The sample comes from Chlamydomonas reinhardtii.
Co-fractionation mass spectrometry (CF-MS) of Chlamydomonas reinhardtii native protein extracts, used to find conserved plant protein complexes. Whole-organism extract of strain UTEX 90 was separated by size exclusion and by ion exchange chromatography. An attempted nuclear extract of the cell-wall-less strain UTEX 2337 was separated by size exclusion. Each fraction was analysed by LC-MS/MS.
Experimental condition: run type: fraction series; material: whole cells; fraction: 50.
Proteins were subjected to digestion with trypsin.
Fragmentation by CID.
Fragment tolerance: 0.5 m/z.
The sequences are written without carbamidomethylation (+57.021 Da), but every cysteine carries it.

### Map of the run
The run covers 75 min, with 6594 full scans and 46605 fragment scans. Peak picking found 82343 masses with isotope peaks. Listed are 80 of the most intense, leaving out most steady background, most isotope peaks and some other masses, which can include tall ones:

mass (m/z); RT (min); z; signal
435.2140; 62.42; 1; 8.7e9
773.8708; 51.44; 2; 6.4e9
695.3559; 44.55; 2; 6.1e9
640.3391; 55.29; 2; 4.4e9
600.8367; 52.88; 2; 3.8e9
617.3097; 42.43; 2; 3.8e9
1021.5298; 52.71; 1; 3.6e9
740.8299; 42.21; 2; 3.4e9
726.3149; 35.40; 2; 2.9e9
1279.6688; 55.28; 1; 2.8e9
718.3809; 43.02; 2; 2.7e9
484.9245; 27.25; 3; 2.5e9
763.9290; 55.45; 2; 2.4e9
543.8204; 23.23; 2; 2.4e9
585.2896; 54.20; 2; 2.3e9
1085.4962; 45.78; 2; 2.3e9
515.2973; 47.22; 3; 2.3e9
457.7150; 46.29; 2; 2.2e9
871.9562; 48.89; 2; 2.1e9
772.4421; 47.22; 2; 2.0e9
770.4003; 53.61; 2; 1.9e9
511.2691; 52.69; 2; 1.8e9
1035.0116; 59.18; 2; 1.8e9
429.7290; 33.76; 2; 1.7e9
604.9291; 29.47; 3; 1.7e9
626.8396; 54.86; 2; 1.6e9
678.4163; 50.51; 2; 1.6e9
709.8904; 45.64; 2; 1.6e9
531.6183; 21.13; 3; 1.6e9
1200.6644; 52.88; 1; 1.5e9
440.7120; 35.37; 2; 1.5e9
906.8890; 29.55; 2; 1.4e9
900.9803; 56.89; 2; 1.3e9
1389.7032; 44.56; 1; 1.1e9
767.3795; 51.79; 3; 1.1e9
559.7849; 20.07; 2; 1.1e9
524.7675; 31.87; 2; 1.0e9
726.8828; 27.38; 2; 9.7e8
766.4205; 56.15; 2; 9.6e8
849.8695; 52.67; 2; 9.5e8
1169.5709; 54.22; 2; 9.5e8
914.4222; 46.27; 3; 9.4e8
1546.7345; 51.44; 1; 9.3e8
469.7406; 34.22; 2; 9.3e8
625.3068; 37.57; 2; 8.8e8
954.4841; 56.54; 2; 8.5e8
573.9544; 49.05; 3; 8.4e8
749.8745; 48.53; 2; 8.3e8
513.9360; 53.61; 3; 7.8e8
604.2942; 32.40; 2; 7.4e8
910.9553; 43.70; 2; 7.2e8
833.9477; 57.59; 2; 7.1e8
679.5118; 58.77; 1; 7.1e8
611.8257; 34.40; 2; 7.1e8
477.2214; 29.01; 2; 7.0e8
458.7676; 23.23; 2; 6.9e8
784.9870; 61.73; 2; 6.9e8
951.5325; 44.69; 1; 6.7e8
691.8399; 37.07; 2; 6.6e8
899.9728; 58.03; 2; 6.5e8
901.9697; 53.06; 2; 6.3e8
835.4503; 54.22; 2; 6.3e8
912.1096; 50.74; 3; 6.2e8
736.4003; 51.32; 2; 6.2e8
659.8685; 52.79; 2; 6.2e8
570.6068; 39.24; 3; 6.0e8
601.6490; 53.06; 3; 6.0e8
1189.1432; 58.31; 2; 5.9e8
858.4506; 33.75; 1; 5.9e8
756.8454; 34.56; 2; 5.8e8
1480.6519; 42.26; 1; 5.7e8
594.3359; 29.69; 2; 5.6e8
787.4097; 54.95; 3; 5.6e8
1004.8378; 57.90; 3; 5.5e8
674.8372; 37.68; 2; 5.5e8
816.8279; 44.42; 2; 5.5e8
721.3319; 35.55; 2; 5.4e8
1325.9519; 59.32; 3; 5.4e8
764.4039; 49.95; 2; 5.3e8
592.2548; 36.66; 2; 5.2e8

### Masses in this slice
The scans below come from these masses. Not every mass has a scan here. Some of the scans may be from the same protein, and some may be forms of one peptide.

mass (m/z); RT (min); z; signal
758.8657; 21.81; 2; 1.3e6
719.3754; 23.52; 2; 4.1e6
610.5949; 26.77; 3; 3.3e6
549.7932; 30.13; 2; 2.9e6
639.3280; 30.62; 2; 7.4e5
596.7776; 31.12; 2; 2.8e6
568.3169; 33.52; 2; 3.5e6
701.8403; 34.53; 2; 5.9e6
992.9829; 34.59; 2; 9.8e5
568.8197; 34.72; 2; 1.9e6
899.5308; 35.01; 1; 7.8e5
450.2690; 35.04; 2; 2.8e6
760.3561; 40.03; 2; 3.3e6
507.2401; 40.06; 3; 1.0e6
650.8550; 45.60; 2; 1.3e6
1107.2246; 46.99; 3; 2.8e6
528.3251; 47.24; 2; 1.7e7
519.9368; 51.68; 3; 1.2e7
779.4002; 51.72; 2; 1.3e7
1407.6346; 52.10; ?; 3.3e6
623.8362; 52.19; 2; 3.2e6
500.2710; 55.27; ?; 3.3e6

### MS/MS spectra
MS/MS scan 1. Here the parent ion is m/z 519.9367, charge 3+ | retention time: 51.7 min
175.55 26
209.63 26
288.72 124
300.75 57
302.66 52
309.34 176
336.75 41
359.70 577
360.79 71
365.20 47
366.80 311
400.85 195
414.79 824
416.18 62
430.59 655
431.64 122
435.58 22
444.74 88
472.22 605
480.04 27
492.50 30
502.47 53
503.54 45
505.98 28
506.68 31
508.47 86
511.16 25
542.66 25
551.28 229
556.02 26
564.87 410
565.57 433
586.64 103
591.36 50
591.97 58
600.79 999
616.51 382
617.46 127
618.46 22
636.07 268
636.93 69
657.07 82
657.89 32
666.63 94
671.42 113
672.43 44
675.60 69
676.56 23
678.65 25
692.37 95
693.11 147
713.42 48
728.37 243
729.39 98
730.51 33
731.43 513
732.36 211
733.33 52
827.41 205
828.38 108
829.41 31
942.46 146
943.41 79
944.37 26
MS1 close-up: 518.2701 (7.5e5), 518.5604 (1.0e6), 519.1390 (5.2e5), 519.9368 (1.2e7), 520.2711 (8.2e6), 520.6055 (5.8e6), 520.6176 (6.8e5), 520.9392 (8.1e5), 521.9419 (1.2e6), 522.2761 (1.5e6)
Suggested sequence: AHPFFAGVDWAALR
How sure: almost certain
From: non-specific serine/threonine protein kinase (CHLRE_11g467568v5, A0A2K3D7A2)
Annotated peaks:
  300.75 b5++
  430.59 y4+
  431.64 y4+ isotope
  472.22 b9++
  480.04 y9++
  564.87 b10++
  616.51 y5+
  617.46 y5+ isotope
  636.07 b12++
  666.63 y12-H2O++
  671.42 b6+
  672.43 b6+ isotope
  675.60 y12++
  692.37 b13++
  713.42 y6-H2O+
  728.37 b7+
  729.39 b7+ isotope
  731.43 y6+
  732.36 y6+ isotope
  827.41 b8+
  828.38 b8+ isotope
  942.46 b9+
  943.41 b9+ isotope

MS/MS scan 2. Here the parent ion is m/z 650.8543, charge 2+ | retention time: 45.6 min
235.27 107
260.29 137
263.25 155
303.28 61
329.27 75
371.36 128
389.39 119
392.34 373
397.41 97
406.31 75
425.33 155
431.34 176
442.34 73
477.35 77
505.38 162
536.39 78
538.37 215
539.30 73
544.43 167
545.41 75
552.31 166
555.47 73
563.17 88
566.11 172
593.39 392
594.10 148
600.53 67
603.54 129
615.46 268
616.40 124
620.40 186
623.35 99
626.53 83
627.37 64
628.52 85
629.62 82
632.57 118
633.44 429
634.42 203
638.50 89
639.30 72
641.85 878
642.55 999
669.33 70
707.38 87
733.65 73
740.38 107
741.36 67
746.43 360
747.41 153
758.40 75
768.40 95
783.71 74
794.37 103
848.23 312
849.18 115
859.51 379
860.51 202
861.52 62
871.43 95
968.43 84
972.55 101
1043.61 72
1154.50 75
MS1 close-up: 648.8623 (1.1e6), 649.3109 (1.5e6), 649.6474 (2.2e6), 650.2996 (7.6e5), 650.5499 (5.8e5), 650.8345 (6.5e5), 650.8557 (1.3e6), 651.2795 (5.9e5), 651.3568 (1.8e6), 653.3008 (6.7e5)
Suggested sequence: QEAIIMALQQR
How sure: almost certain
From: Uncharacterized protein (CHLRE_03g170900v5, A0A2K3DX21)
Annotated peaks:
  303.28 y2+
  329.27 b3+
  425.33 b4-NH3+
  431.34 y3+
  442.34 b4+
  538.37 b5-NH3+
  539.30 b5-NH3+ isotope
  544.43 y4+
  545.41 y4+ isotope
  555.47 b5+
  615.46 y5+
  616.40 y5+ isotope
  641.85 prec-H2O++
  669.33 b6-NH3+
  740.38 b7-NH3+
  741.36 b7-NH3+ isotope
  746.43 y6+
  747.41 y6+ isotope
  859.51 y7+
  860.51 y7+ isotope
  972.55 y8+
  1043.61 y9+

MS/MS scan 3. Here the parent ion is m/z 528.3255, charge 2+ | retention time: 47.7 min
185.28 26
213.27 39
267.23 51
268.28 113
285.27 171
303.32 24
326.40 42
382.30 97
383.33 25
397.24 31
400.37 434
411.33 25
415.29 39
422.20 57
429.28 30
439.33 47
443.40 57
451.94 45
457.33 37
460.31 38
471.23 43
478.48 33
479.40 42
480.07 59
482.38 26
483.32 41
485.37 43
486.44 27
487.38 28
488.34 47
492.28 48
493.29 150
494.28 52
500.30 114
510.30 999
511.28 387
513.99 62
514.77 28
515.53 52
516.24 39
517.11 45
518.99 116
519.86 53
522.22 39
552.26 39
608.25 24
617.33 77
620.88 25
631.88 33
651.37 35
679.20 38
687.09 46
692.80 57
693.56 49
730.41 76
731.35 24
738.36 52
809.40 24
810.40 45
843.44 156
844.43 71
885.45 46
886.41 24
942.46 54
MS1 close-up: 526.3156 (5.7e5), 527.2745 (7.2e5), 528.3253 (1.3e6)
Suggested sequence: VILLEAELR
How sure: about even
From: Uncharacterized protein (CHLRE_03g170900v5, A0A2K3DX21), if the peptide is right
Annotated peaks:
  185.28 a2+
  213.27 b2+
  439.33 b4+
  471.23 y4-NH3+
  488.34 y4+
  518.99 prec-H2O++
  617.33 y5+
  730.41 y6+
  731.35 y6+ isotope
  843.44 y7+
  844.43 y7+ isotope

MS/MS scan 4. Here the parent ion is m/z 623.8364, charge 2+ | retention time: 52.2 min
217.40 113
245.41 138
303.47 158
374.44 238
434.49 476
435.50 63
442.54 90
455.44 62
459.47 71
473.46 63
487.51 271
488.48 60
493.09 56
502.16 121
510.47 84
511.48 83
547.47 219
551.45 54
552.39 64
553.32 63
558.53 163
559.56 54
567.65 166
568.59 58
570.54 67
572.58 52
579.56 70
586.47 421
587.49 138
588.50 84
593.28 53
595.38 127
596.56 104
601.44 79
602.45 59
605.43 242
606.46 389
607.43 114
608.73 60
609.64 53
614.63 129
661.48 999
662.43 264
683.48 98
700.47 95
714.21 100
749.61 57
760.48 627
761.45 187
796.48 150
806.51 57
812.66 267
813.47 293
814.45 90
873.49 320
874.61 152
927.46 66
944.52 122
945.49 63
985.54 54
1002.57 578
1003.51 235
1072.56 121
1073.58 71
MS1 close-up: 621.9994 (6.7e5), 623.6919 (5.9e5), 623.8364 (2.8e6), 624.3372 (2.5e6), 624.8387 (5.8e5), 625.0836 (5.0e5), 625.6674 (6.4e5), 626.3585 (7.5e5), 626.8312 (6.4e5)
Suggested sequence: LMELVNLMQR
How sure: almost certain
From: Uncharacterized protein (CHLRE_03g170900v5, A0A2K3DX21)
Annotated peaks:
  217.40 a2+
  245.41 b2+
  303.47 y2+
  374.44 b3+
  434.49 y3+
  435.50 y3+ isotope
  459.47 a4+
  487.51 b4+
  488.48 b4+ isotope
  502.16 y8++
  547.47 y4+
  558.53 y9-H2O++ or a5+
  567.65 y9++
  586.47 b5+
  587.49 b5+ isotope
  661.48 y5+
  662.43 y5+ isotope
  683.48 b6-NH3+
  700.47 b6+
  760.48 y6+
  761.45 y6+ isotope
  796.48 b7-NH3+
  813.47 b7+
  814.45 b7+ isotope
  873.49 y7+
  874.61 y7+ isotope
  927.46 b8-NH3+
  944.52 b8+
  945.49 b8+ isotope
  985.54 y8-NH3+
  1002.57 y8+
  1003.51 y8+ isotope
  1072.56 b9+
  1073.58 b9+ isotope

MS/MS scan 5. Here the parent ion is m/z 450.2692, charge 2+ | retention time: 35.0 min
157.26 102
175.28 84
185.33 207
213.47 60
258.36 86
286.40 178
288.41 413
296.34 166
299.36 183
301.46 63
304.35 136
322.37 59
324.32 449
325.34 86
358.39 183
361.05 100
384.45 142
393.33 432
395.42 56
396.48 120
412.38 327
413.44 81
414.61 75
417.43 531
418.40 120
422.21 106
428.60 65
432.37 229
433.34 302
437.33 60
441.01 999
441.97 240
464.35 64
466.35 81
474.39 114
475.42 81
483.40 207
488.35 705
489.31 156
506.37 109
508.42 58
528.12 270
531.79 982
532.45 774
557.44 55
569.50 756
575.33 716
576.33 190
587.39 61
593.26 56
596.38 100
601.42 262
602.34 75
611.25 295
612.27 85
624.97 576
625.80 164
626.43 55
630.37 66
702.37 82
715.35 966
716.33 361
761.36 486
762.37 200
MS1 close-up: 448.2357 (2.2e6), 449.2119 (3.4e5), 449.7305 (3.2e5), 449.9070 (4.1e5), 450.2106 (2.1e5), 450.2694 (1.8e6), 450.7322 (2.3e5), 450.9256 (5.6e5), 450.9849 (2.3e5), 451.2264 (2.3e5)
Suggested sequence: ALNLALER
How sure: almost certain
From: Uncharacterized protein (CHLRE_03g170900v5, A0A2K3DX21)
Annotated peaks:
  157.26 a2+
  175.28 y1+
  185.33 b2+
  299.36 b3+
  301.46 y5++
  304.35 y2+
  358.39 y6++
  395.42 b4-NH3+
  412.38 b4+
  413.44 b4+ isotope
  417.43 y3+
  418.40 y3+ isotope
  441.01 prec-H2O++
  466.35 b5-NH3+
  483.40 b5+
  488.35 y4+
  489.31 y4+ isotope
  596.38 b6+
  601.42 y5+
  602.34 y5+ isotope
  715.35 y6+
  716.33 y6+ isotope

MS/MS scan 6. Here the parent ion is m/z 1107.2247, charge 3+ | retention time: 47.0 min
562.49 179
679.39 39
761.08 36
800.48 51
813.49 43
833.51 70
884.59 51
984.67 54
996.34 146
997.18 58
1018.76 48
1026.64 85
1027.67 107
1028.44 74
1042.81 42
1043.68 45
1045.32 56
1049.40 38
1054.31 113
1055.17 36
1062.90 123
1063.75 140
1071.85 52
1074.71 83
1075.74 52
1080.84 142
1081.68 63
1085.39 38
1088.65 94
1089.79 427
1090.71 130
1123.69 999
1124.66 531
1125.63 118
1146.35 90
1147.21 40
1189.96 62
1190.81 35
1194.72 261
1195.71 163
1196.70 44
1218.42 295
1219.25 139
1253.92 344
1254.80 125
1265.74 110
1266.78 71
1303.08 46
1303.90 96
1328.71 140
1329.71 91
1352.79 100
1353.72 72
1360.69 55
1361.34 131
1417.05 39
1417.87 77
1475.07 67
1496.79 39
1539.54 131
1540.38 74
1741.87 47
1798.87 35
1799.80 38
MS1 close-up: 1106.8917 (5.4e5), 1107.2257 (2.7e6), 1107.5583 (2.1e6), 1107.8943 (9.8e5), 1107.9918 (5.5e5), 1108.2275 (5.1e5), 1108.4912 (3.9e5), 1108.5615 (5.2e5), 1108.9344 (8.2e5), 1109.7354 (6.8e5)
Suggested sequence: LQEDLDVAGSSGRPASSAGPASAAPPEAIEQIAR selected as M+1
How sure: almost certain
From: Uncharacterized protein (CHLRE_03g170900v5, A0A2K3DX21)
Annotated peaks:
  562.49 y10++
  761.08 y15++
  800.48 y7+
  813.49 b7+
  884.59 b8+
  996.34 y21++
  1026.64 y9+
  1027.67 b22++
  1054.31 b23-H2O++
  1062.90 b23++
  1089.79 b24-H2O++
  1123.69 y10+
  1124.66 y10+ isotope
  1146.35 y24++
  1189.96 y25++
  1194.72 y11+
  1218.42 y26++
  1253.92 y27++
  1265.74 y12+
  1266.78 y12+ isotope
  1303.08 y28++
  1328.71 b13+
  1329.71 b13+ isotope
  1352.79 y13+
  1353.72 y13+ isotope
  1360.69 y29++
  1475.07 y31++
  1496.79 b15+
  1539.54 y32++
  1741.87 b18+
  1798.87 b19+
  1799.80 b19+ isotope

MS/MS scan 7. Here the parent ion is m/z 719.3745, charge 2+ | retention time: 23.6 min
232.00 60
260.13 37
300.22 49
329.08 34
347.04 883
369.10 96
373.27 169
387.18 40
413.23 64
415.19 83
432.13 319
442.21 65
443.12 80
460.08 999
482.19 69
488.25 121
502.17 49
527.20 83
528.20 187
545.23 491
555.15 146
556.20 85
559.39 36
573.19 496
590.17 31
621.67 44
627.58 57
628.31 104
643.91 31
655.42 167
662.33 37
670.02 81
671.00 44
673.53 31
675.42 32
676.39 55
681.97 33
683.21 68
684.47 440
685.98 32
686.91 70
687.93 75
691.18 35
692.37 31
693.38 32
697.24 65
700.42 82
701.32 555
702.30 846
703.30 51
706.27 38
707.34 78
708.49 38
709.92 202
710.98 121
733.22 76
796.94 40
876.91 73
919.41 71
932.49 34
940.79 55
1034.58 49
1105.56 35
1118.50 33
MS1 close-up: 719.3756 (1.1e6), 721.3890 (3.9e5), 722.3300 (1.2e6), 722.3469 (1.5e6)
Suggested sequence: unknown

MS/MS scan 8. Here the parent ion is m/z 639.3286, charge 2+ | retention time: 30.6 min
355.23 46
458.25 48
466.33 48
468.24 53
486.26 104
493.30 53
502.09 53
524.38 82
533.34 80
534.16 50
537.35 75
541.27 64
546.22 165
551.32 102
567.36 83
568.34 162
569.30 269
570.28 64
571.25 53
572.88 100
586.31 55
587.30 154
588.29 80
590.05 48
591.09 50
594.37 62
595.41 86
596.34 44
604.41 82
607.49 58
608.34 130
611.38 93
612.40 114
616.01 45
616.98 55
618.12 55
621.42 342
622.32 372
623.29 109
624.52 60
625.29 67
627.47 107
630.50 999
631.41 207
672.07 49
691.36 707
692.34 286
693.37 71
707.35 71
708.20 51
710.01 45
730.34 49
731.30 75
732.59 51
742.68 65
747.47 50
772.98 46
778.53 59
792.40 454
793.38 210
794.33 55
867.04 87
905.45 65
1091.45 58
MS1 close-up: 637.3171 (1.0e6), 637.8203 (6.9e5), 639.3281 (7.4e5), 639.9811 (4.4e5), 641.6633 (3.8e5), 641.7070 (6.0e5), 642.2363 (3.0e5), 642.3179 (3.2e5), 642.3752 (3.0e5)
Suggested sequence: IGDSLTPQQYR
How sure: almost certain
From: 4-hydroxyphenylpyruvate dioxygenase (CHLRE_09g398993v5, A0A2K3DET7)
Annotated peaks:
  355.23 b4-H2O+
  466.33 y3+
  468.24 b5-H2O+
  486.26 b5+
  569.30 b6-H2O+
  570.28 b6-H2O+ isotope
  587.30 b6+
  594.37 y4+
  630.50 prec-H2O++
  691.36 y5+
  692.34 y5+ isotope
  792.40 y6+
  793.38 y6+ isotope
  905.45 y7+

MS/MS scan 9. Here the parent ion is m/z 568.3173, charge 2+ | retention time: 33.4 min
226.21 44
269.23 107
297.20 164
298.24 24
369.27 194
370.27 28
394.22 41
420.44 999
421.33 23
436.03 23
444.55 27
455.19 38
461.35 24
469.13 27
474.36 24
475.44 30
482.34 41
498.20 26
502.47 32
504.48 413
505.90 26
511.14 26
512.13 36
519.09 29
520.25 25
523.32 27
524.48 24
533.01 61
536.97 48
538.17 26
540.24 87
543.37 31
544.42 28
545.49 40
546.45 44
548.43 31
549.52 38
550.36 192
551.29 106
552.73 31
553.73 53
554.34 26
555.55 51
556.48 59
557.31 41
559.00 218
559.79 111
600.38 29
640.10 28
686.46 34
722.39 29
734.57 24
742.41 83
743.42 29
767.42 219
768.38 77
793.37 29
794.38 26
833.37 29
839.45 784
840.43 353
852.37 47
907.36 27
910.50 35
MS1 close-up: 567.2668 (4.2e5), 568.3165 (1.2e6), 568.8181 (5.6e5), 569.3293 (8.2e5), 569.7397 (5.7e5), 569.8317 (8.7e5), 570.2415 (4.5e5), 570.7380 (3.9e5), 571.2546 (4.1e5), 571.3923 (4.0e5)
Suggested sequence: AGPAPPYLPPR
How sure: almost certain
From: non-specific serine/threonine protein kinase (CHLRE_11g467568v5, A0A2K3D7A2)
Annotated peaks:
  226.21 b3+
  269.23 a4+
  297.20 b4+
  369.27 y3+
  370.27 y3+ isotope
  394.22 b5+
  420.44 y7++
  482.34 y4+
  504.48 y9++
  742.41 y6+
  743.42 y6+ isotope
  767.42 b8+
  768.38 b8+ isotope
  839.45 y7+
  840.43 y7+ isotope
  910.50 y8+

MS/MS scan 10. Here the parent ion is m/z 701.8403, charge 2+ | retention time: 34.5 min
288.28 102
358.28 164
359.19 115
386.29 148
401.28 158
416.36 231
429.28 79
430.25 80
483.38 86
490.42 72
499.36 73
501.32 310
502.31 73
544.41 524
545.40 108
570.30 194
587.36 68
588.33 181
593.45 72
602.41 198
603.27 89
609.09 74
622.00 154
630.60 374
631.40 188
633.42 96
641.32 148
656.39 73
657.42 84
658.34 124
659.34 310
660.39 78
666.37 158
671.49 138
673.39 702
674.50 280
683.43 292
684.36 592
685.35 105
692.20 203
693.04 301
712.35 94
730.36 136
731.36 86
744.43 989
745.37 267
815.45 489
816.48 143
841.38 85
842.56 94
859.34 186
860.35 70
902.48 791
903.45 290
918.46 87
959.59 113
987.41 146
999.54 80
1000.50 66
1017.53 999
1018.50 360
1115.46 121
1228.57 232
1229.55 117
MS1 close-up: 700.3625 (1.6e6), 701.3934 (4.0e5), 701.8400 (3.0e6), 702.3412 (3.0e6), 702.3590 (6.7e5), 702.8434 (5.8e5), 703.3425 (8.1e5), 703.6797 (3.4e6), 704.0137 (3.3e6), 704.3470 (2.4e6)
Suggested sequence: AAGWDSAAEQQIR
How sure: almost certain
From: Uncharacterized protein (CHLRE_03g170900v5, A0A2K3DX21)
Annotated peaks:
  288.28 y2+
  358.28 a4+
  386.29 b4+
  416.36 y3+
  501.32 b5+
  502.31 b5+ isotope
  544.41 y4+
  545.40 y4+ isotope
  570.30 b6-H2O+
  588.33 b6+
  593.45 y10-H2O++
  602.41 y10++
  641.32 b7-H2O+
  656.39 y5-NH3+
  659.34 b7+
  660.39 b7+ isotope
  666.37 y12++
  673.39 y5+
  674.50 y5+ isotope
  693.04 prec-H2O++
  712.35 b8-H2O+
  730.36 b8+
  744.43 y6+
  745.37 y6+ isotope
  815.45 y7+
  816.48 y7+ isotope
  841.38 b9-H2O+
  859.34 b9+
  860.35 b9+ isotope
  902.48 y8+
  903.45 y8+ isotope
  987.41 b10+
  999.54 y9-H2O+
  1017.53 y9+
  1018.50 y9+ isotope
  1115.46 b11+
  1228.57 b12+
  1229.55 b12+ isotope

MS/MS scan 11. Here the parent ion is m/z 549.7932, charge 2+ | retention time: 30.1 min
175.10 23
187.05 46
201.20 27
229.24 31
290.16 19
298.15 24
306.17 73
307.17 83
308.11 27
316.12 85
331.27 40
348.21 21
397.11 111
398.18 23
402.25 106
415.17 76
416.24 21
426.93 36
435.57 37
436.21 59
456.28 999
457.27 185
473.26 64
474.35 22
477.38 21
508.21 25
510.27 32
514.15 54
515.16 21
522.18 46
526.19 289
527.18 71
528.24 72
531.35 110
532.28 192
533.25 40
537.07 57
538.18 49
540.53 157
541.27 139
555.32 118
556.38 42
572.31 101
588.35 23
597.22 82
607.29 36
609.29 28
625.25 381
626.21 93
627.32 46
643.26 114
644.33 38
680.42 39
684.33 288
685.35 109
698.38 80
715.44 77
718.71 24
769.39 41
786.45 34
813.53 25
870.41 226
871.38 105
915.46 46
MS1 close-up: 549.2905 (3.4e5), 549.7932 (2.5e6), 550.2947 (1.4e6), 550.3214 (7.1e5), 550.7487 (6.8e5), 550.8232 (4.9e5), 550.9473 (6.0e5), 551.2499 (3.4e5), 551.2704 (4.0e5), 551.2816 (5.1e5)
Suggested sequence: EVGEEVPLAR
How sure: almost certain
From: Uncharacterized protein (CHLRE_03g170900v5, A0A2K3DX21)
Annotated peaks:
  175.10 y1+
  397.11 b4-H2O+
  398.18 b4-H2O+ isotope
  415.17 b4+
  416.24 b4+ isotope
  456.28 y4+
  457.27 y4+ isotope
  526.19 b5-H2O+
  527.18 b5-H2O+ isotope
  555.32 y5+
  556.38 y5+ isotope
  625.25 b6-H2O+
  626.21 b6-H2O+ isotope
  643.26 b6+
  644.33 b6+ isotope
  684.33 y6+
  685.35 y6+ isotope
  870.41 y8+
  871.38 y8+ isotope

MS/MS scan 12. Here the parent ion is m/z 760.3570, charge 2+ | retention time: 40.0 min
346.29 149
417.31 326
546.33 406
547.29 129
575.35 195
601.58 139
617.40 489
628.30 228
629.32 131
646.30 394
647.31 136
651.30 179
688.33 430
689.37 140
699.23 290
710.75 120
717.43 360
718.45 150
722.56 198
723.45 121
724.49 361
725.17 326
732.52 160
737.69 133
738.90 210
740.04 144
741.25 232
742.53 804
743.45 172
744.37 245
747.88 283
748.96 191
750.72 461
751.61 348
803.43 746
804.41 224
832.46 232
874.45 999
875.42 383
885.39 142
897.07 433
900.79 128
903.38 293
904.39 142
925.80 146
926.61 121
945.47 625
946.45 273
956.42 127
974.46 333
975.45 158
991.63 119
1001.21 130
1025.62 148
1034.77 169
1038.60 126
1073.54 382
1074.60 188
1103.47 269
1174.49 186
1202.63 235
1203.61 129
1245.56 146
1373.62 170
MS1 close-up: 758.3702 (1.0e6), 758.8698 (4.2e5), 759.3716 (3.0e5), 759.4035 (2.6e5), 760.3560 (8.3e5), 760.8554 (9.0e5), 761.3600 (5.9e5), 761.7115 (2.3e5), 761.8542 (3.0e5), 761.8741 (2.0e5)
Suggested sequence: SMVEQAADAAEAAQK
How sure: almost certain
From: Uncharacterized protein (CHLRE_03g170900v5, A0A2K3DX21)
Annotated peaks:
  346.29 y3+
  417.31 y4+
  546.33 y5+
  575.35 b5+
  617.40 y6+
  628.30 b6-H2O+
  646.30 b6+
  647.31 b6+ isotope
  651.30 y13++
  688.33 y7+
  689.37 y7+ isotope
  717.43 b7+
  718.45 b7+ isotope
  803.43 y8+
  804.41 y8+ isotope
  832.46 b8+
  874.45 y9+
  875.42 y9+ isotope
  885.39 b9-H2O+
  903.38 b9+
  904.39 b9+ isotope
  945.47 y10+
  946.45 y10+ isotope
  956.42 b10-H2O+
  974.46 b10+
  975.45 b10+ isotope
  1073.54 y11+
  1074.60 y11+ isotope
  1103.47 b11+
  1174.49 b12+
  1202.63 y12+
  1203.61 y12+ isotope
  1245.56 b13+
  1373.62 b14+

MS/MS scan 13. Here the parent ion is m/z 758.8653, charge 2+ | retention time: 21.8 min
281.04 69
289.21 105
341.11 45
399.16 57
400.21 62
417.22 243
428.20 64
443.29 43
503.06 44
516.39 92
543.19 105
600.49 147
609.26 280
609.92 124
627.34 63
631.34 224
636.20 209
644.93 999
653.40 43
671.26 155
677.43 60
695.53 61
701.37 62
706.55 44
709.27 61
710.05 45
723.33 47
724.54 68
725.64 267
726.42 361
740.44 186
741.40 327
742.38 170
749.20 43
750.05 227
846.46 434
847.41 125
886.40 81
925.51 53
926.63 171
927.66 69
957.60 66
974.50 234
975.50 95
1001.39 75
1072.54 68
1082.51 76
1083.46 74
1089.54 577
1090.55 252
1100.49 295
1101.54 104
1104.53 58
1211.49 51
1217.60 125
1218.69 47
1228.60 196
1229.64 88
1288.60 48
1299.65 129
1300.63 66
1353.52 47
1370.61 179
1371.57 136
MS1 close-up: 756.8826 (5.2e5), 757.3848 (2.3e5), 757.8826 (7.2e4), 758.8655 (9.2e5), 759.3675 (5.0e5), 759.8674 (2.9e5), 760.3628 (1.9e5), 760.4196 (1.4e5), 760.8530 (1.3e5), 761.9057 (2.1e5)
Suggested sequence: DIAQDQSQDVQAAK
How sure: almost certain
From: Uncharacterized protein (CHLRE_03g170900v5, A0A2K3DX21)
Annotated peaks:
  289.21 y3+
  399.16 y4-H2O+
  417.22 y4+
  428.20 b4+
  516.39 y5+
  543.19 b5+
  600.49 y11-H2O++
  609.26 y11++
  631.34 y6+
  644.93 y12++
  653.40 b6-H2O+
  671.26 b6+
  701.37 y13++
  741.40 b7-NH3+ or y7-H2O+
  750.05 prec-H2O++
  846.46 y8+
  847.41 y8+ isotope
  886.40 b8+
  974.50 y9+
  975.50 y9+ isotope
  1001.39 b9+
  1082.51 b10-H2O+
  1089.54 y10+
  1090.55 y10+ isotope
  1100.49 b10+
  1101.54 b10+ isotope
  1211.49 b11-NH3+
  1217.60 y11+
  1218.69 y11+ isotope
  1228.60 b11+
  1229.64 b11+ isotope
  1288.60 y12+
  1299.65 b12+
  1300.63 b12+ isotope
  1353.52 b13-NH3+
  1370.61 b13+
  1371.57 b13+ isotope

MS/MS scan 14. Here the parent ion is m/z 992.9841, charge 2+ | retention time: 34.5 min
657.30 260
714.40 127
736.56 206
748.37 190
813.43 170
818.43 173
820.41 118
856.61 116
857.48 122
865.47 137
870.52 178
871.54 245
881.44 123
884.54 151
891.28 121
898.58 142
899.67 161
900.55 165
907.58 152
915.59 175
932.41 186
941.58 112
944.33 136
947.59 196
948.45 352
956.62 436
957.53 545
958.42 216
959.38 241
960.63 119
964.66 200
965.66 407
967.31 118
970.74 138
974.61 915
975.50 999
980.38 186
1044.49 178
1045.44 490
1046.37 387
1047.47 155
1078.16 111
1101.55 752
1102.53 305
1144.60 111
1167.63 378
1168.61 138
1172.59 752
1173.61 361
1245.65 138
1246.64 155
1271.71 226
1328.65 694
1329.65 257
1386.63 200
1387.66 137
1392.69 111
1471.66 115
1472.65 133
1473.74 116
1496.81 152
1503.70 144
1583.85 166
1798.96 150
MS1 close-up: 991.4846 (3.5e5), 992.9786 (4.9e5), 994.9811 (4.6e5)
Suggested sequence: LQEDLDVAGSSGRPASSAGPA
How sure: almost certain
From: Uncharacterized protein (CHLRE_03g170900v5, A0A2K3DX21)
Annotated peaks:
  657.30 y8+
  714.40 b6+
  813.43 b7+ or y9+
  870.52 y10+
  884.54 b8+
  941.58 b9+
  948.45 b20++
  957.53 y11+
  958.42 y11+ isotope
  1044.49 y12+
  1101.55 y13+
  1102.53 y13+ isotope
  1144.60 a12+
  1172.59 y14+
  1173.61 y14+ isotope
  1271.71 y15+
  1328.65 b13+
  1329.65 b13+ isotope
  1386.63 y16+
  1387.66 y16+ isotope
  1496.81 b15+
  1583.85 b16+
  1798.96 b19+

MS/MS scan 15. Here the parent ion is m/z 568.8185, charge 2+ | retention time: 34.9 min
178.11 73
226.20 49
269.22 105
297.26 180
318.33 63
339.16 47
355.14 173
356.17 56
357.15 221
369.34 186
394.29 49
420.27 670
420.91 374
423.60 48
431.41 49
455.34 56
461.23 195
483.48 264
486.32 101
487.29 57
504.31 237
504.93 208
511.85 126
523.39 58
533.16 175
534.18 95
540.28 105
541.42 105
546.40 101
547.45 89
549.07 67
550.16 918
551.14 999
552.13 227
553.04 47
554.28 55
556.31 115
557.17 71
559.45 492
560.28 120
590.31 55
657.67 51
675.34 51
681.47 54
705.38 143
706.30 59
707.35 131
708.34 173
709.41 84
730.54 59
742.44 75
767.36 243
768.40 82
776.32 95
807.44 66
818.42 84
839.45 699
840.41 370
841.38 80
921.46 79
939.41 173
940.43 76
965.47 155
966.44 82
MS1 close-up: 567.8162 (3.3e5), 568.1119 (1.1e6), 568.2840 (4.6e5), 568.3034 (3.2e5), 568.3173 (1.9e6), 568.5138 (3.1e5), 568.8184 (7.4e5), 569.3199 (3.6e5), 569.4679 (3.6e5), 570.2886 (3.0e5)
Suggested sequence: AGPAPPYLPPR selected as M+1
How sure: almost certain
From: non-specific serine/threonine protein kinase (CHLRE_11g467568v5, A0A2K3D7A2)
Annotated peaks:
  226.20 b3+
  269.22 a4+
  297.26 b4+
  369.34 y3+
  394.29 b5+
  420.27 y7++
  504.31 y9++
  533.16 y10++
  559.45 prec-H2O++
  742.44 y6+
  767.36 b8+
  768.40 b8+ isotope
  839.45 y7+
  840.41 y7+ isotope

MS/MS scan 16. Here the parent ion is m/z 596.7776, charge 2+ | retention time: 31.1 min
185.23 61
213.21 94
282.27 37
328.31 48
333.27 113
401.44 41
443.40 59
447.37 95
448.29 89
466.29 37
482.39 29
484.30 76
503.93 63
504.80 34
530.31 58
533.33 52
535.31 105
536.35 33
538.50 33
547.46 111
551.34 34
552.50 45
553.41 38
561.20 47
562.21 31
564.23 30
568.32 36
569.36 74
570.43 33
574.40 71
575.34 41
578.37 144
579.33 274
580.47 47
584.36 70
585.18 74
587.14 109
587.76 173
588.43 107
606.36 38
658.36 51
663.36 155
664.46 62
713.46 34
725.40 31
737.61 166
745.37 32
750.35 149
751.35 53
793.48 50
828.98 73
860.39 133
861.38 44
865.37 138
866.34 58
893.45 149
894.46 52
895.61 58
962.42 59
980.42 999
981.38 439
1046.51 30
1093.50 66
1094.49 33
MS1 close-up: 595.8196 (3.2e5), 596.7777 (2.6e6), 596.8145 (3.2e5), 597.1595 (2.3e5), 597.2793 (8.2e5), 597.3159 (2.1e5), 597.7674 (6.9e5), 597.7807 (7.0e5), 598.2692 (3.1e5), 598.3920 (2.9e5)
Suggested sequence: VLDDSGASDWK
How sure: almost certain
From: Uncharacterized protein (CHLRE_03g170900v5, A0A2K3DX21)
Annotated peaks:
  185.23 a2+
  213.21 b2+
  328.31 b3+
  333.27 y2+
  443.40 b4+
  448.29 y3+
  530.31 b5+
  535.31 y4+
  536.35 y4+ isotope
  547.46 y10++
  569.36 b6-H2O+
  570.43 b6-H2O+ isotope
  587.76 prec-H2O++
  606.36 y5+
  658.36 b7+
  663.36 y6+
  664.46 y6+ isotope
  745.37 b8+
  750.35 y7+
  751.35 y7+ isotope
  860.39 b9+
  861.38 b9+ isotope
  865.37 y8+
  866.34 y8+ isotope
  962.42 y9-H2O+
  980.42 y9+
  981.38 y9+ isotope
  1046.51 b10+
  1093.50 y10+
  1094.49 y10+ isotope

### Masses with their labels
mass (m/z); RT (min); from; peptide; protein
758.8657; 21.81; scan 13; DIAQDQSQDVQAAK; Uncharacterized protein (A0A2K3DX21)
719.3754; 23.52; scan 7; unknown; -
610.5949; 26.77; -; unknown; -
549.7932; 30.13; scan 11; EVGEEVPLAR; Uncharacterized protein (A0A2K3DX21)
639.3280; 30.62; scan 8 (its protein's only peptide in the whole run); IGDSLTPQQYR; 4-hydroxyphenylpyruvate dioxygenase (A0A2K3DET7) (rests on one peptide)
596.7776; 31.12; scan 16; VLDDSGASDWK; Uncharacterized protein (A0A2K3DX21)
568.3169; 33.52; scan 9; AGPAPPYLPPR; non-specific serine/threonine protein kinase (A0A2K3D7A2)
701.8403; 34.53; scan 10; AAGWDSAAEQQIR; Uncharacterized protein (A0A2K3DX21)
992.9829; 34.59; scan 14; LQEDLDVAGSSGRPASSAGPA; Uncharacterized protein (A0A2K3DX21)
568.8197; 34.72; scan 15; AGPAPPYLPPR selected as M+1; non-specific serine/threonine protein kinase (A0A2K3D7A2)
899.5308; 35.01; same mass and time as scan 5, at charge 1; ALNLALER; Uncharacterized protein (A0A2K3DX21)
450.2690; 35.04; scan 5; ALNLALER; Uncharacterized protein (A0A2K3DX21)
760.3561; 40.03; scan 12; SMVEQAADAAEAAQK; Uncharacterized protein (A0A2K3DX21)
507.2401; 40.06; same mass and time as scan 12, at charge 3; SMVEQAADAAEAAQK; Uncharacterized protein (A0A2K3DX21)
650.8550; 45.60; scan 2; QEAIIMALQQR; Uncharacterized protein (A0A2K3DX21)
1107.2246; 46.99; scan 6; LQEDLDVAGSSGRPASSAGPASAAPPEAIEQIAR selected as M+1; Uncharacterized protein (A0A2K3DX21)
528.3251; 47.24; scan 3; VILLEAELR (uncertain); Uncharacterized protein (A0A2K3DX21), if the peptide is right
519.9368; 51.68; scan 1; AHPFFAGVDWAALR; non-specific serine/threonine protein kinase (A0A2K3D7A2)
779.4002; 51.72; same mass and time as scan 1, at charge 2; AHPFFAGVDWAALR; non-specific serine/threonine protein kinase (A0A2K3D7A2)
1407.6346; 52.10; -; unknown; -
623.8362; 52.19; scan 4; LMELVNLMQR; Uncharacterized protein (A0A2K3DX21)
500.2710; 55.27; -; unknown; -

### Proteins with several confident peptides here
- Scans 1, 9 and 15: 2 peptides of non-specific serine/threonine protein kinase (CHLRE_11g467568v5, A0A2K3D7A2). These scans cover residues 372-396 of its 425 residues.
- Scans 2, 4, 5, 6, 10, 11, 12, 13, 14 and 16: 10 peptides of Uncharacterized protein (CHLRE_03g170900v5, A0A2K3DX21). These scans cover residues 30-43, 53-60, 68-116, 156-176, 341-351, 369-381 and 390-399 of its 404 residues. Scan 3 may belong here too.